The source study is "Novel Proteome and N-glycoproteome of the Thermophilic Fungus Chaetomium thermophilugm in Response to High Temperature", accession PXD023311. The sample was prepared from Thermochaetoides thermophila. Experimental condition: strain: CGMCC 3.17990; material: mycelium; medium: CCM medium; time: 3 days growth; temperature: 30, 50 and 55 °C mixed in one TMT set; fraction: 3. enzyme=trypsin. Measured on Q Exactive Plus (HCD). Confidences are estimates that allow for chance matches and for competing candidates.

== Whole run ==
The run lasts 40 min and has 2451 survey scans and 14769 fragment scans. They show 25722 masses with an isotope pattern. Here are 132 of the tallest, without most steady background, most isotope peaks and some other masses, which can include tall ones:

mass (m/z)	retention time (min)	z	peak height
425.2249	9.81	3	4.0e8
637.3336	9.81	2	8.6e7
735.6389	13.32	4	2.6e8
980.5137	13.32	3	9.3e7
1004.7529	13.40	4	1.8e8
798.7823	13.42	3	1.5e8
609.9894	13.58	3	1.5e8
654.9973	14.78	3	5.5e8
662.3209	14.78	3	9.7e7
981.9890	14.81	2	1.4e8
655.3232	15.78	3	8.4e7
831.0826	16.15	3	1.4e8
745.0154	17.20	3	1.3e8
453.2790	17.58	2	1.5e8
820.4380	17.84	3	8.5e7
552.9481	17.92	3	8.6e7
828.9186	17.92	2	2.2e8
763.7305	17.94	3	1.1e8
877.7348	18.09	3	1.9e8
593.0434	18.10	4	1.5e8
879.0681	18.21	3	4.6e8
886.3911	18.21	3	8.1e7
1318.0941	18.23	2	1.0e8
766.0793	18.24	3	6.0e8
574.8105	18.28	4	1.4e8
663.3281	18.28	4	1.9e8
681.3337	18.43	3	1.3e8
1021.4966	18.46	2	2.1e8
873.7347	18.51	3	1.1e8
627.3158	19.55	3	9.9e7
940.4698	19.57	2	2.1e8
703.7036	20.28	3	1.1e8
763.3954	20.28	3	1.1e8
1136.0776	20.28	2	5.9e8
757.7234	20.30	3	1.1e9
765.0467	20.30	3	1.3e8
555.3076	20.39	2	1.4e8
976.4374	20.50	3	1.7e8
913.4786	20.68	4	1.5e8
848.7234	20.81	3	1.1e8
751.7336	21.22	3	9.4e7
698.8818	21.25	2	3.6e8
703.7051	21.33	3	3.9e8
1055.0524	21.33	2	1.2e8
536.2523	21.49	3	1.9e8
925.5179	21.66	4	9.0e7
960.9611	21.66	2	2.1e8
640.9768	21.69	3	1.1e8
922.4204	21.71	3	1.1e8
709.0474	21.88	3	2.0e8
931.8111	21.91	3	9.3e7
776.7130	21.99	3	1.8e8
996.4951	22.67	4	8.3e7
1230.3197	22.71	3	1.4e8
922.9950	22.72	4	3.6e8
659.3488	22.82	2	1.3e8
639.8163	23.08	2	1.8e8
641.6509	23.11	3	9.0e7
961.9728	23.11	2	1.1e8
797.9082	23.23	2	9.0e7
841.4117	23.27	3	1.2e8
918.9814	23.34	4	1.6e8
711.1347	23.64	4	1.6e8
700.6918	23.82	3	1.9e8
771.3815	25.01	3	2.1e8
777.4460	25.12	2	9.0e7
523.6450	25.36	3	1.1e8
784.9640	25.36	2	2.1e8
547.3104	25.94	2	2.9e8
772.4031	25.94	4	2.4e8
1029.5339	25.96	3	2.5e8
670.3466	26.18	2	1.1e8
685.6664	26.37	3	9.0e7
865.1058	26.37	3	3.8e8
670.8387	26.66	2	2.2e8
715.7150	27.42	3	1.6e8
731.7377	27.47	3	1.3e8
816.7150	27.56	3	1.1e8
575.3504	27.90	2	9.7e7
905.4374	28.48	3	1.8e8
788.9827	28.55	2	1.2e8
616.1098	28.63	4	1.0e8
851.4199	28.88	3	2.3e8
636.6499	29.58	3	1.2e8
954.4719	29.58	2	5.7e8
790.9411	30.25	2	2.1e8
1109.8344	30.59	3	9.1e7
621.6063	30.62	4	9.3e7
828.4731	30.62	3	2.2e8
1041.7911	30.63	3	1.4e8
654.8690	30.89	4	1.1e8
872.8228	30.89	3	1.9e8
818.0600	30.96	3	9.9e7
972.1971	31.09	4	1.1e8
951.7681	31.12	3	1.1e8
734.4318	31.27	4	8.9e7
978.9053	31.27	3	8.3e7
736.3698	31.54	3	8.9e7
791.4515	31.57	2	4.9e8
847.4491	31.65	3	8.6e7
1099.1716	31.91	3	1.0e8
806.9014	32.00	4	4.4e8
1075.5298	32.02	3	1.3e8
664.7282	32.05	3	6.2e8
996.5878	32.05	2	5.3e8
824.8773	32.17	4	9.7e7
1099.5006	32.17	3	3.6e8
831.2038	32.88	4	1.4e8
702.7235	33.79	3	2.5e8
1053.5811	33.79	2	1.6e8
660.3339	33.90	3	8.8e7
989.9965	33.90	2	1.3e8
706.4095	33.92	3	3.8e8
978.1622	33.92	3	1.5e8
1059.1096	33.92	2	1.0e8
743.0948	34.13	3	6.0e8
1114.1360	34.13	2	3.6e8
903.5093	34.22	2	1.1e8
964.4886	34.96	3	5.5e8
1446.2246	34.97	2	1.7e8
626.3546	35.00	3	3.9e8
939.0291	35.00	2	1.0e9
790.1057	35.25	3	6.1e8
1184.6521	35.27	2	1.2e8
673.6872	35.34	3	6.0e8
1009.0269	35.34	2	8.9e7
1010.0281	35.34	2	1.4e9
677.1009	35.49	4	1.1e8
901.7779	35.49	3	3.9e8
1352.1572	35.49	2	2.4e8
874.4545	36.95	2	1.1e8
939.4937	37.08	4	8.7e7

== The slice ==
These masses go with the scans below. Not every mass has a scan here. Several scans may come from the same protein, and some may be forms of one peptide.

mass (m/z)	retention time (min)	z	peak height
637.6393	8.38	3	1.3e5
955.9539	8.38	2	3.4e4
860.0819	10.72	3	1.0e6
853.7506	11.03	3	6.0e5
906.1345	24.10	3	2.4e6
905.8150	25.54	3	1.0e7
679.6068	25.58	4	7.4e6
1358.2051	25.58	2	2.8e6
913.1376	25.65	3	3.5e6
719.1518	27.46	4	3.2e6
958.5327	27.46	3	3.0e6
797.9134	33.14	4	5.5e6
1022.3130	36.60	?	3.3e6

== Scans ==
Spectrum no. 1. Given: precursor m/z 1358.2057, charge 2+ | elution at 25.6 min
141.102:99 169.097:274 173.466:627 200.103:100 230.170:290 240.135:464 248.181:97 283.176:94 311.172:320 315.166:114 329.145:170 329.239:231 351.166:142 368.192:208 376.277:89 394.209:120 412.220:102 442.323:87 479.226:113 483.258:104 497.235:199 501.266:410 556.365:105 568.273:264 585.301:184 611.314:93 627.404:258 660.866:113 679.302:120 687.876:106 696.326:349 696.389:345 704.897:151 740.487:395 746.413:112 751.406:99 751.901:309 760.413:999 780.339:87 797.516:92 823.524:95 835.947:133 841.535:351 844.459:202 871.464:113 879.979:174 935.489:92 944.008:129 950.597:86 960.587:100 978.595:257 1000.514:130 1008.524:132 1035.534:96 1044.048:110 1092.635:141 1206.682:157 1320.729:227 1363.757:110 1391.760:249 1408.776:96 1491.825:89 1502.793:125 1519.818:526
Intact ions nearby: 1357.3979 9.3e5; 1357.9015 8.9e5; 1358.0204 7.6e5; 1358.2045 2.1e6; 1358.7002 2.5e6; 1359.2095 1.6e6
Leading candidate: [+229.1629]-VLNALTHNNNAQPAAQEAQPAAATA (very high)
Source protein: RNA recognition motif-containing protein (CTHT_0044440, G0S940, Chaetomium thermophilum)
Fragment annotation: 501.27 [y6] | 329.24 [b1] | 442.32 [b2] | 556.37 [b3] | 627.40 [b4] | 740.49 [b5] | 841.54 [b6] | 978.60 [b7] | 1092.64 [b8] | 1206.68 [b9] | 1320.73 [b10] | 1391.76 [b11] | 1519.82 [b12] | 760.41 [b12²⁺] | 844.46 [b14²⁺] | 879.98 [b15²⁺] | 944.01 [b16²⁺] | 1008.52 [b17²⁺] | 1044.05 [b18²⁺] | 315.17 [y4-H2O] | 483.26 [y6-H2O] | 611.31 [y7-H2O] | 823.52 [b6-H2O] | 960.59 [b7-H2O] | 1502.79 [b12-NH3] | 751.41 [b12-H2O²⁺] | 751.90 [b12-NH3²⁺] | 835.95 [b14-NH3²⁺] | 871.46 [b15-NH3²⁺] | 935.49 [b16-NH3²⁺] | 1035.53 [b18-NH3²⁺] | 950.60 [a7] | 1491.83 [a12] | 141.10 [int. PA-CO] | 169.10 [int. PA] | 200.10 [int. AQ] | 240.14 [int. PAA] | 311.17 [int. PAAA] | 329.15 [int. AQE] | 368.19 [int. AQPA] | 412.22 [int. PAAAT] | 497.24 [int. PAAQE] | 568.27 [int. PAAQEA] | 230.17 [cleaved tag]

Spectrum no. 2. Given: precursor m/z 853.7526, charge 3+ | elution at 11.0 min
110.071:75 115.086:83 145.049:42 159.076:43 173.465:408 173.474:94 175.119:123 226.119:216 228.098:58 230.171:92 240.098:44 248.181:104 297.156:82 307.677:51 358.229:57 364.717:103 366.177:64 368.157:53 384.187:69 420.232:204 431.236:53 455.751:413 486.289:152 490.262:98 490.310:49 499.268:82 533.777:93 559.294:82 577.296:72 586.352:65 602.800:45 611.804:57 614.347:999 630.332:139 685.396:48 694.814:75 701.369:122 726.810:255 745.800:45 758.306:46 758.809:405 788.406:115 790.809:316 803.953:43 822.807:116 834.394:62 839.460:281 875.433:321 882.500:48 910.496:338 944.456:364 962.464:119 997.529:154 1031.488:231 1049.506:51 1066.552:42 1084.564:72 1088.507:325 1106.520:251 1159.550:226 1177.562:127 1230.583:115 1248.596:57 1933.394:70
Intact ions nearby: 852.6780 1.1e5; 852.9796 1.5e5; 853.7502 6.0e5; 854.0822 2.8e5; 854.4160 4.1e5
Leading candidate: [+229.1629]-QQQPQASSS[-18.0106]SAAAGSSSSAAQQQR (low); else [+229.1629]-QQQPQASS[-18.0106]SSAAAGSSSSAAQQQR (very low); else [+229.1629]-QQQPQASSSS[-18.0106]AAAGSSSSAAQQQR (very low)
The doubt is over which residue is modified.
Source protein: Class E vacuolar protein-sorting machinery protein HSE1 (CTHT_0042300, G0SAH4, Chaetomium thermophilum)
Fragment annotation (best match): 175.12 [y1] | 431.24 [y3] | 559.29 [y4] | 630.33 [y5] | 701.37 [y6] | 788.41 [y7] | 875.43 [y8] | 962.46 [y9] | 1049.51 [y10] | 1106.52 [y11] | 1177.56 [y12] | 1248.60 [y13] | 358.23 [b1] | 486.29 [b2] | 614.35 [b3] | 839.46 [b5] | 910.50 [b6] | 997.53 [b7] | 1084.56 [b8] | 944.46 [y9-H2O] | 1031.49 [y10-H2O] | 1088.51 [y11-H2O] | 1159.55 [y12-H2O] | 1230.58 [y13-H2O] | 1066.55 [b8-H2O] | 586.35 [a3] | 882.50 [a6] | 159.08 [int. AS] | 226.12 [int. QP] | 228.10 [int. S[-18.0106]SA] | 297.16 [int. PQA] | 384.19 [int. PQAS] | 230.17 [cleaved tag]

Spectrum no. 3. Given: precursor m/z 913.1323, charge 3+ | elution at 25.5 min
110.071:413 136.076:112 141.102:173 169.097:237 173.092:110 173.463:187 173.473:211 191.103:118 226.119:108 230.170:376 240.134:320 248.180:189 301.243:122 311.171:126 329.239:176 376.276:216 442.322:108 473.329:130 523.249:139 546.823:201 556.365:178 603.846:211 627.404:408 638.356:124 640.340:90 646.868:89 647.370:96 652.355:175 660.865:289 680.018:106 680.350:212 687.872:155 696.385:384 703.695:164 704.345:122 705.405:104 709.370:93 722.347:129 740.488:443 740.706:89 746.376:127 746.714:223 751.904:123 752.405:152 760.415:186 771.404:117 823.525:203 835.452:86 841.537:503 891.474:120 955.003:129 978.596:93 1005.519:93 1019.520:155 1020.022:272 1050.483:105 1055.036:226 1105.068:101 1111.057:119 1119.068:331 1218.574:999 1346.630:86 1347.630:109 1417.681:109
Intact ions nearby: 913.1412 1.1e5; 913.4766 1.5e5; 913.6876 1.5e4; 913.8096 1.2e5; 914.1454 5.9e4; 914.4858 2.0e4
Against scan 1, this peptide measures about 21.98 Da heavier. The peaks in common include scan 1's b1, b2, b3, b4, b5, b6, b7 and b12²⁺. Moved by the same mass, divided by the ion's charge: that scan's b17²⁺ to 1019.52, b18²⁺ to 1055.04.
Leading candidate: [+229.1629]-VLNALTHNNNAQPAAQEAQPAAATA, carrying a sodium ion in place of a proton (+21.982 Da) at an undetermined site (high)
Source protein: RNA recognition motif-containing protein (CTHT_0044440, G0S940, Chaetomium thermophilum)
Fragment annotation: 191.10 [y2] | 1050.48 [y11] | 1218.57 [y13] | 1346.63 [y14] | 1417.68 [y15] | 329.24 [b1] | 442.32 [b2] | 556.37 [b3] | 627.40 [b4] | 740.49 [b5] | 841.54 [b6] | 978.60 [b7] | 546.82 [b8²⁺] | 603.85 [b9²⁺] | 660.87 [b10²⁺] | 696.39 [b11²⁺] | 760.42 [b12²⁺] | 1019.52 [b17²⁺] | 1055.04 [b18²⁺] | 1119.07 [b19²⁺] | 173.09 [y2-H2O] | 823.53 [b6-H2O] | 652.36 [b10-NH3²⁺] | 687.87 [b11-NH3²⁺] | 751.90 [b12-NH3²⁺] | 835.45 [b14-H2O²⁺] | 301.24 [a1] | 141.10 [int. PA-CO] | 169.10 [int. PA] | 226.12 [int. QP] | 240.13 [int. PAA] | 311.17 [int. PAAA] | 110.07 [imm. H] | 230.17 [cleaved tag] | 752.41 [b12-NH3²⁺+i] | 1020.02 [b17²⁺+i] | 1347.63 [y14+i]

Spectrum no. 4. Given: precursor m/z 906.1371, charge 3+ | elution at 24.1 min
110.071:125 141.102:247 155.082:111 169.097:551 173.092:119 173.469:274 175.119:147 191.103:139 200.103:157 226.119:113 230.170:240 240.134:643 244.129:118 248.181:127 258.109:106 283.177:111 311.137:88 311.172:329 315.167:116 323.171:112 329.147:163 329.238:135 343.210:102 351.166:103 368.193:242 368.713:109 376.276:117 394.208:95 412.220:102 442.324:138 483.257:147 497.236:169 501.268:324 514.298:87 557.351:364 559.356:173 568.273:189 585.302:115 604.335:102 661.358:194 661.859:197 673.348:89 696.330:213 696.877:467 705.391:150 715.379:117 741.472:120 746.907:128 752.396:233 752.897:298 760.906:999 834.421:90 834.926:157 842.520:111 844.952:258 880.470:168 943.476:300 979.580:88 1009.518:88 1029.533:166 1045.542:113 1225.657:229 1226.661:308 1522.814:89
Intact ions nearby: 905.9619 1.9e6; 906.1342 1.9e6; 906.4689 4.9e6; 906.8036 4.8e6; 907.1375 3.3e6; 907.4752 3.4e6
Relative to scan 1, this peptide measures about 0.99 Da heavier. Shared peaks include scan 1's b1, b2 and y6. Shifted by that mass, divided by the ion's charge: scan 1's b3 to 557.35, b5 to 741.47, b6 to 842.52, b7 to 979.58, b12²⁺ to 760.91.
Leading candidate: [+229.1629]-VLN[+0.9840]ALTHNNNAQPAAQEAQPAAATA (very high)
Source protein: RNA recognition motif-containing protein (CTHT_0044440, G0S940, Chaetomium thermophilum)
Fragment annotation: 191.10 [y2] | 501.27 [y6] | 329.24 [b1] | 442.32 [b2] | 557.35 [b3] | 741.47 [b5] | 842.52 [b6] | 979.58 [b7] | 604.34 [b9²⁺] | 661.36 [b10²⁺] | 696.88 [b11²⁺] | 760.91 [b12²⁺] | 844.95 [b14²⁺] | 880.47 [b15²⁺] | 173.09 [y2-H2O] | 244.13 [y3-H2O] | 315.17 [y4-H2O] | 483.26 [y6-H2O] | 752.40 [b12-NH3²⁺] | 240.13 [int. PAA] | 311.14 [int. AQE-H2O] | 311.17 [int. PAAA] | 329.15 [int. AQE] | 368.19 [int. AQPA] | 412.22 [int. PAAAT] | 497.24 [int. PAAQE] | 568.27 [int. PAAQEA] | 110.07 [imm. H] | 230.17 [cleaved tag] | 661.86 [b10²⁺+i] | 752.90 [b12-NH3²⁺+i]

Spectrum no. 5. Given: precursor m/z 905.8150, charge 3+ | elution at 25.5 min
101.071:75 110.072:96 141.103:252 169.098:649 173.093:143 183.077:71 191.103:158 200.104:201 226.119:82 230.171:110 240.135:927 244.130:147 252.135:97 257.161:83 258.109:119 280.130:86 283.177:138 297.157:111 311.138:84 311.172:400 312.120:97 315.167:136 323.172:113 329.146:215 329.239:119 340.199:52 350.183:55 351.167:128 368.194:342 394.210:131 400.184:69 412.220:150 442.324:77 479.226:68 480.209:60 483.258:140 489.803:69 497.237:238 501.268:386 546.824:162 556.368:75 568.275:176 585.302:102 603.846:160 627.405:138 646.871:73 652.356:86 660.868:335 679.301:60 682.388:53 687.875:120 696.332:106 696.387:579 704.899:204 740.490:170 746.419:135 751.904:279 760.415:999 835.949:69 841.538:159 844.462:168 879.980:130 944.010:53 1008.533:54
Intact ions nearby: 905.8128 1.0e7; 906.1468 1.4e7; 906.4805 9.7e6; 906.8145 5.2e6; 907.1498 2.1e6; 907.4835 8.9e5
The same neutral mass as scan 1, in a different charge state and at about the same time. The peaks in common include scan 1's b5, b6, b12²⁺, b14²⁺, b15²⁺, b16²⁺, b17²⁺ and y6.
Leading candidate: [+229.1629]-VLNALTHNNNAQPAAQEAQPAAATA (high)
Source protein: RNA recognition motif-containing protein (CTHT_0044440, G0S940, Chaetomium thermophilum)
Fragment annotation: 191.10 [y2] | 501.27 [y6] | 329.24 [b1] | 442.32 [b2] | 556.37 [b3] | 627.41 [b4] | 740.49 [b5] | 841.54 [b6] | 489.80 [b7²⁺] | 546.82 [b8²⁺] | 603.85 [b9²⁺] | 660.87 [b10²⁺] | 696.39 [b11²⁺] | 760.42 [b12²⁺] | 844.46 [b14²⁺] | 879.98 [b15²⁺] | 944.01 [b16²⁺] | 1008.53 [b17²⁺] | 173.09 [y2-H2O] | 244.13 [y3-H2O] | 315.17 [y4-H2O] | 483.26 [y6-H2O] | 652.36 [b10-NH3²⁺] | 687.88 [b11-NH3²⁺] | 751.90 [b12-NH3²⁺] | 835.95 [b14-NH3²⁺] | 141.10 [int. PA-CO] | 169.10 [int. PA] | 200.10 [int. AQ] | 226.12 [int. QP] | 240.14 [int. PAA] | 258.11 [int. QE] | 297.16 [int. AQP] | 311.14 [int. AQE-H2O] | 311.17 [int. PAAA] | 329.15 [int. AQE] | 368.19 [int. AQPA] | 400.18 [int. AAQE] | 412.22 [int. PAAAT] | 497.24 [int. PAAQE] | 568.28 [int. PAAQEA] | 101.07 [imm. Q] | 110.07 [imm. H] | 230.17 [cleaved tag]

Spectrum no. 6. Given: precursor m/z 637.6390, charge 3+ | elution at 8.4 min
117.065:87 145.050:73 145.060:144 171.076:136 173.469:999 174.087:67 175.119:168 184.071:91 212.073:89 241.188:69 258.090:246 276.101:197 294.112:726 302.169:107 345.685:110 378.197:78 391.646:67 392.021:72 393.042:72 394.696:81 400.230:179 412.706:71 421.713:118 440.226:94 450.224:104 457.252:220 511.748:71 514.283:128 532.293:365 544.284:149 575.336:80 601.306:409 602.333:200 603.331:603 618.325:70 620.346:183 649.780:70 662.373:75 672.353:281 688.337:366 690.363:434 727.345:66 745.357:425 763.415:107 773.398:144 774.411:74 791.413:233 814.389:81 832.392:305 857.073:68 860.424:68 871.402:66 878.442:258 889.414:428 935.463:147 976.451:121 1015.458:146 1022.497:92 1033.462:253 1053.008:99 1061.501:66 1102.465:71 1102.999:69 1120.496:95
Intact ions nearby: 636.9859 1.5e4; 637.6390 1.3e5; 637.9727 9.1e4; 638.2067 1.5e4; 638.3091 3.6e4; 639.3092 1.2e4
Leading candidate: [+229.1629]-TNSASTSGSGSGSGSGPGAR (very high)
Source protein: Methyltransferase domain-containing protein (CTHT_0068510, G0SH32, Chaetomium thermophilum)
Fragment annotation: 175.12 [y1] | 400.23 [y4] | 457.25 [y5] | 544.28 [y6] | 601.31 [y7] | 688.34 [y8] | 745.36 [y9] | 832.39 [y10] | 889.41 [y11] | 976.45 [y12] | 1033.46 [y13] | 1120.50 [y14] | 532.29 [b3] | 603.33 [b4] | 690.36 [b5] | 791.41 [b6] | 878.44 [b7] | 935.46 [b8] | 1022.50 [b9] | 440.23 [y5-NH3] | 727.35 [y9-H2O] | 871.40 [y11-H2O] | 1015.46 [y13-H2O] | 514.28 [b3-H2O] | 672.35 [b5-H2O] | 773.40 [b6-H2O] | 860.42 [b7-H2O] | 1061.50 [b10-H2O] | 575.34 [a4] | 763.42 [a6] | 117.07 [int. SG-CO] | 145.06 [int. SG]

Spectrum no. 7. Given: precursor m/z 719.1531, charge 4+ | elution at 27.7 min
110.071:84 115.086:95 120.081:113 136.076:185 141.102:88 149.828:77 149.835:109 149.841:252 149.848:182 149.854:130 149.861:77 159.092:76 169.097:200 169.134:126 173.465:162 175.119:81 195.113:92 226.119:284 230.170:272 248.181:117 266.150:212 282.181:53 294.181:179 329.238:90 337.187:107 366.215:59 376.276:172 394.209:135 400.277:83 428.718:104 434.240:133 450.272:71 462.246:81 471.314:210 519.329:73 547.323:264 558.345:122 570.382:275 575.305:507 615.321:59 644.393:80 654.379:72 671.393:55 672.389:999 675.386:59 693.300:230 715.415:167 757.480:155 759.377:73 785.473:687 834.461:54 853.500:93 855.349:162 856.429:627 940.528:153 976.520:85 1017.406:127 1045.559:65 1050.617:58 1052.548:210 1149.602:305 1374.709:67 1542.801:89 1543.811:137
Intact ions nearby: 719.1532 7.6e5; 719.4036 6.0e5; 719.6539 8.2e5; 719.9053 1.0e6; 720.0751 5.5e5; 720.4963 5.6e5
Leading candidate: [+229.1629]-VAASNIPPAPAIPAPQPPVPGSPSQQR (very high)
Source protein: Class E vacuolar protein-sorting machinery protein HSE1 (CTHT_0042300, G0SAH4, Chaetomium thermophilum)
Fragment annotation: 175.12 [y1] | 615.32 [y5] | 759.38 [y7] | 856.43 [y8] | 428.72 [y8²⁺] | 1052.55 [y10] | 1149.60 [y11] | 575.31 [y11²⁺] | 1374.71 [y13] | 1542.80 [y15] | 329.24 [b1] | 400.28 [b2] | 471.31 [b3] | 558.35 [b4] | 672.39 [b5] | 785.47 [b6] | 1050.62 [b9] | 654.38 [b5-H2O] | 644.39 [a5] | 757.48 [a6] | 141.10 [int. PA-CO] | 169.10 [int. PA] | 195.11 [int. PP] | 226.12 [int. PQ] | 266.15 [int. PPA] | 282.18 [int. PAI] | 294.18 [int. PPV] | 337.19 [int. PAPA] | 394.21 [int. PAPQ] | 434.24 [int. PPAPA] | 450.27 [int. PAPAI] | 547.32 [int. PPAPAI] | 230.17 [cleaved tag] | 1543.81 [y15+i]

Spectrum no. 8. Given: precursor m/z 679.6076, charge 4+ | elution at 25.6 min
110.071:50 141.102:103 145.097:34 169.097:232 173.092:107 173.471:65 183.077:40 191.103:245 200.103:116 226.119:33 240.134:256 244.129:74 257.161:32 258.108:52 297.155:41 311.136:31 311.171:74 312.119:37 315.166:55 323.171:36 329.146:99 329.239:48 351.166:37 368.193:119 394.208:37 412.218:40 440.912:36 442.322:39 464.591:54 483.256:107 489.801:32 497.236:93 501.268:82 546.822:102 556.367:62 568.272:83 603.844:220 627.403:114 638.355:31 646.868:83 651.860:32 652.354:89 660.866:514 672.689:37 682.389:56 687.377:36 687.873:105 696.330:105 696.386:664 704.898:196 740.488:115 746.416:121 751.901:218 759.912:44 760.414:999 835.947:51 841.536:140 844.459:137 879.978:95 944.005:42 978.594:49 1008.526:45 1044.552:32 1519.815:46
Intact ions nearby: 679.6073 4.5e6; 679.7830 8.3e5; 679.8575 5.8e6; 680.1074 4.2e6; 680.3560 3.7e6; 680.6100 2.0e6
Same neutral mass as scan 1, in a different charge state and at about the same time. The peaks in common include scan 1's b7, b12, b12²⁺, b14²⁺, b15²⁺, b16²⁺, b17²⁺ and y6.
Leading candidate: [+229.1629]-VLNALTHNNNAQPAAQEAQPAAATA (very high)
Source protein: RNA recognition motif-containing protein (CTHT_0044440, G0S940, Chaetomium thermophilum)
Fragment annotation: 191.10 [y2] | 501.27 [y6] | 329.24 [b1] | 442.32 [b2] | 556.37 [b3] | 627.40 [b4] | 740.49 [b5] | 841.54 [b6] | 978.59 [b7] | 489.80 [b7²⁺] | 546.82 [b8²⁺] | 603.84 [b9²⁺] | 660.87 [b10²⁺] | 696.39 [b11²⁺] | 1519.82 [b12] | 760.41 [b12²⁺] | 844.46 [b14²⁺] | 879.98 [b15²⁺] | 944.01 [b16²⁺] | 1008.53 [b17²⁺] | 173.09 [y2-H2O] | 244.13 [y3-H2O] | 315.17 [y4-H2O] | 483.26 [y6-H2O] | 651.86 [b10-H2O²⁺] | 652.35 [b10-NH3²⁺] | 687.38 [b11-H2O²⁺] | 687.87 [b11-NH3²⁺] | 751.90 [b12-NH3²⁺] | 835.95 [b14-NH3²⁺] | 141.10 [int. PA-CO] | 169.10 [int. PA] | 200.10 [int. AQ] | 226.12 [int. QP] | 240.13 [int. PAA] | 258.11 [int. QE] | 297.16 [int. AQP] | 311.14 [int. AQE-H2O] | 311.17 [int. PAAA] | 329.15 [int. AQE] | 368.19 [int. AQPA] | 412.22 [int. PAAAT] | 497.24 [int. PAAQE] | 568.27 [int. PAAQEA] | 110.07 [imm. H]

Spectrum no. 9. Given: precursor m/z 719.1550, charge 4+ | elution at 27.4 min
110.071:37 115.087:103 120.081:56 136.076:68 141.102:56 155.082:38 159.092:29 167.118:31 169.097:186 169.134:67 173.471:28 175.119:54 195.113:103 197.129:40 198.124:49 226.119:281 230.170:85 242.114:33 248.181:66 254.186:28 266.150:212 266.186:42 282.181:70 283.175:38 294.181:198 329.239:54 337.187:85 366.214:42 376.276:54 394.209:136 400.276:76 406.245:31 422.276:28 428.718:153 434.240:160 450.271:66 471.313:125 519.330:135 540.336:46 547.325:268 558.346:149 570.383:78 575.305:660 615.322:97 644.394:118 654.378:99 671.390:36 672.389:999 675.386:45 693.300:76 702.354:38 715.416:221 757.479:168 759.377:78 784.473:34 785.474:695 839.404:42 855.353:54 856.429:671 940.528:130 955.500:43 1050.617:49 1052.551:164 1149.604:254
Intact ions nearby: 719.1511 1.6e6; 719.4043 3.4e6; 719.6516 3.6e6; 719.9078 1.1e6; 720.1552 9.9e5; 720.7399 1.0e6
The same precursor as scan 7 and at about the same time. Shared peaks include that scan's y1, y5, y7, y8, y8²⁺, y10, y11 and y11²⁺.
Leading candidate: [+229.1629]-VAASNIPPAPAIPAPQPPVPGSPSQQR (very high)
Source protein: Class E vacuolar protein-sorting machinery protein HSE1 (CTHT_0042300, G0SAH4, Chaetomium thermophilum)
Fragment annotation: 175.12 [y1] | 615.32 [y5] | 702.35 [y6] | 759.38 [y7] | 856.43 [y8] | 428.72 [y8²⁺] | 955.50 [y9] | 1052.55 [y10] | 1149.60 [y11] | 575.31 [y11²⁺] | 329.24 [b1] | 400.28 [b2] | 471.31 [b3] | 558.35 [b4] | 672.39 [b5] | 785.47 [b6] | 1050.62 [b9] | 839.40 [y8-NH3] | 540.34 [b4-H2O] | 654.38 [b5-H2O] | 644.39 [a5] | 757.48 [a6] | 141.10 [int. PA-CO] | 155.08 [int. PG] | 167.12 [int. PP-CO] | 169.10 [int. PA] | 169.13 [int. PV-CO] | 195.11 [int. PP] | 197.13 [int. PV] | 198.12 [int. PQ-CO] | 226.12 [int. PQ] | 242.11 [int. PGS] | 266.15 [int. PPA] | 282.18 [int. PAI] | 294.18 [int. PPV] | 337.19 [int. PAPA] | 394.21 [int. PAPQ] | 434.24 [int. PPAPA] | 450.27 [int. PAPAI] | 547.33 [int. PPAPAI] | 230.17 [cleaved tag]

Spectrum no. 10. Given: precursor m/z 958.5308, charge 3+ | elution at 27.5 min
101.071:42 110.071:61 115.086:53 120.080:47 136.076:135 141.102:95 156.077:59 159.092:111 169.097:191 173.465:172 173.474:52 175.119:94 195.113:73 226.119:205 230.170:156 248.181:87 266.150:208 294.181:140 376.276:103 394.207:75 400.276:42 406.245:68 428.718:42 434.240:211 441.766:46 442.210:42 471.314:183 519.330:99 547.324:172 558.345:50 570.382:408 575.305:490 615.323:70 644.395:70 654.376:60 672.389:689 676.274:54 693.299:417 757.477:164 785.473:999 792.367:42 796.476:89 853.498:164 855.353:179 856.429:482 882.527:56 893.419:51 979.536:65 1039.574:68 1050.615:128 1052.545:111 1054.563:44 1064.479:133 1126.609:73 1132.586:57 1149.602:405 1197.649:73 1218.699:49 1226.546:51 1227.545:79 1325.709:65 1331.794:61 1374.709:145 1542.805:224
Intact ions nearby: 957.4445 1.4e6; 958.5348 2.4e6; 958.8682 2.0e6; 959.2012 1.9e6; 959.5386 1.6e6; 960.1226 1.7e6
Same neutral mass as scan 7, at another charge and at about the same time. Shared peaks include that scan's y5, y8, y8²⁺, y10, y11, y11²⁺, y13 and y15.
Leading candidate: [+229.1629]-VAASNIPPAPAIPAPQPPVPGSPSQQR (very high)
Source protein: Class E vacuolar protein-sorting machinery protein HSE1 (CTHT_0042300, G0SAH4, Chaetomium thermophilum)
Fragment annotation: 175.12 [y1] | 615.32 [y5] | 856.43 [y8] | 428.72 [y8²⁺] | 1052.55 [y10] | 1149.60 [y11] | 575.31 [y11²⁺] | 1374.71 [y13] | 1542.81 [y15] | 400.28 [b2] | 471.31 [b3] | 558.35 [b4] | 672.39 [b5] | 785.47 [b6] | 882.53 [b7] | 1050.62 [b9] | 1218.70 [b11] | 1331.79 [b12] | 1132.59 [y11-NH3] | 654.38 [b5-H2O] | 644.40 [a5] | 757.48 [a6] | 141.10 [int. PA-CO] | 169.10 [int. PA] | 195.11 [int. PP] | 226.12 [int. PQ] | 266.15 [int. PPA] | 294.18 [int. PPV] | 394.21 [int. PAPQ] | 434.24 [int. PPAPA] | 547.32 [int. PPAPAI] | 101.07 [imm. Q] | 230.17 [cleaved tag]

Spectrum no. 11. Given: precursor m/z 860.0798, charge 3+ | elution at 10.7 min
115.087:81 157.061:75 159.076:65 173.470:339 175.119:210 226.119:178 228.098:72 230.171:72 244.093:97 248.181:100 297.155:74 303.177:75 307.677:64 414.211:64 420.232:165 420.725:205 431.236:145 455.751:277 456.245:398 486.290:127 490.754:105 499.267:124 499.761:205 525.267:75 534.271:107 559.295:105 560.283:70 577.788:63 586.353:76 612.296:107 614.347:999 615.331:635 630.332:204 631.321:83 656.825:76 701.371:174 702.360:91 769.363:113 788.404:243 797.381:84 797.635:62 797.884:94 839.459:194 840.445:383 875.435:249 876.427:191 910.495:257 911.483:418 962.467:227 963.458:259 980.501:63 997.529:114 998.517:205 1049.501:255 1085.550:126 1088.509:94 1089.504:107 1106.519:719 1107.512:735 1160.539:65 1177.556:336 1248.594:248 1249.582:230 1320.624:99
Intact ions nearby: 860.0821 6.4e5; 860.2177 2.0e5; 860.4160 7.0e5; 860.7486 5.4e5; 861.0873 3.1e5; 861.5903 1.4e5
Leading candidate: [+229.1629]-QQQPQ[+0.9840]ASSSSAAAGSSSSAAQQQR (low); else [+229.1629]-QQQPQASSSSAAAGSSSSAAQQQR as its M+1 isotope (very low); else [+229.1629]-QQQ[+0.9840]PQASSSSAAAGSSSSAAQQQR (very low)
Source protein: Class E vacuolar protein-sorting machinery protein HSE1 (CTHT_0042300, G0SAH4, Chaetomium thermophilum)
Fragment annotation (best match): 175.12 [y1] | 303.18 [y2] | 431.24 [y3] | 559.30 [y4] | 630.33 [y5] | 701.37 [y6] | 788.40 [y7] | 875.44 [y8] | 962.47 [y9] | 1049.50 [y10] | 1106.52 [y11] | 1177.56 [y12] | 1248.59 [y13] | 486.29 [b2] | 614.35 [b3] | 840.45 [b5] | 911.48 [b6] | 998.52 [b7] | 1085.55 [b8] | 414.21 [y3-NH3] | 1088.51 [y11-H2O] | 1089.50 [y11-NH3] | 1160.54 [y12-NH3] | 980.50 [b7-H2O] | 586.35 [a3] | 159.08 [int. AS] | 226.12 [int. QP] | 230.17 [cleaved tag]

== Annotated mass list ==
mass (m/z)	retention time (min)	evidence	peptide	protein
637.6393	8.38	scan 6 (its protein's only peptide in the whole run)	[+229.1629]-TNSASTSGSGSGSGSGPGAR	Methyltransferase domain-containing protein (G0SH32) (rests on one peptide)
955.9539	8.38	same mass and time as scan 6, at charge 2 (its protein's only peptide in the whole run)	[+229.1629]-TNSASTSGSGSGSGSGPGAR	Methyltransferase domain-containing protein (G0SH32) (rests on one peptide)
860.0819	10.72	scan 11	[+229.1629]-QQQPQ[+0.9840]ASSSSAAAGSSSSAAQQQR (modification uncertain)	Class E vacuolar protein-sorting machinery protein HSE1 (G0SAH4)
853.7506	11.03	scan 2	[+229.1629]-QQQPQASSS[-18.0106]SAAAGSSSSAAQQQR (site uncertain)	Class E vacuolar protein-sorting machinery protein HSE1 (G0SAH4)
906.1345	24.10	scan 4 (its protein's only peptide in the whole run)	[+229.1629]-VLN[+0.9840]ALTHNNNAQPAAQEAQPAAATA	RNA recognition motif-containing protein (G0S940) (rests on one peptide)
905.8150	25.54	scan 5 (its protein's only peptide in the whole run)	[+229.1629]-VLNALTHNNNAQPAAQEAQPAAATA	RNA recognition motif-containing protein (G0S940) (rests on one peptide)
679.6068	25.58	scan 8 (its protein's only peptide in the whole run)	[+229.1629]-VLNALTHNNNAQPAAQEAQPAAATA	RNA recognition motif-containing protein (G0S940) (rests on one peptide)
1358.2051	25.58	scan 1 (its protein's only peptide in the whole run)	[+229.1629]-VLNALTHNNNAQPAAQEAQPAAATA	RNA recognition motif-containing protein (G0S940) (rests on one peptide)
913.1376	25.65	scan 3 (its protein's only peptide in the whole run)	[+229.1629]-VLNALTHNNNAQPAAQEAQPAAATA with a sodium ion in place of a proton (+21.982 Da); the site is not settled	RNA recognition motif-containing protein (G0S940) (rests on one peptide)
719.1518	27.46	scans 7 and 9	[+229.1629]-VAASNIPPAPAIPAPQPPVPGSPSQQR	Class E vacuolar protein-sorting machinery protein HSE1 (G0SAH4)
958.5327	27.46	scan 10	[+229.1629]-VAASNIPPAPAIPAPQPPVPGSPSQQR	Class E vacuolar protein-sorting machinery protein HSE1 (G0SAH4)
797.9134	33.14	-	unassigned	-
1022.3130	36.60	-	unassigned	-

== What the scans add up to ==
- Scans 2, 7, 9, 10 and 11: 2 peptides of Class E vacuolar protein-sorting machinery protein HSE1 (CTHT_0042300, G0SAH4, Chaetomium thermophilum). These scans cover residues 186-209 and 558-584 of its 696 residues.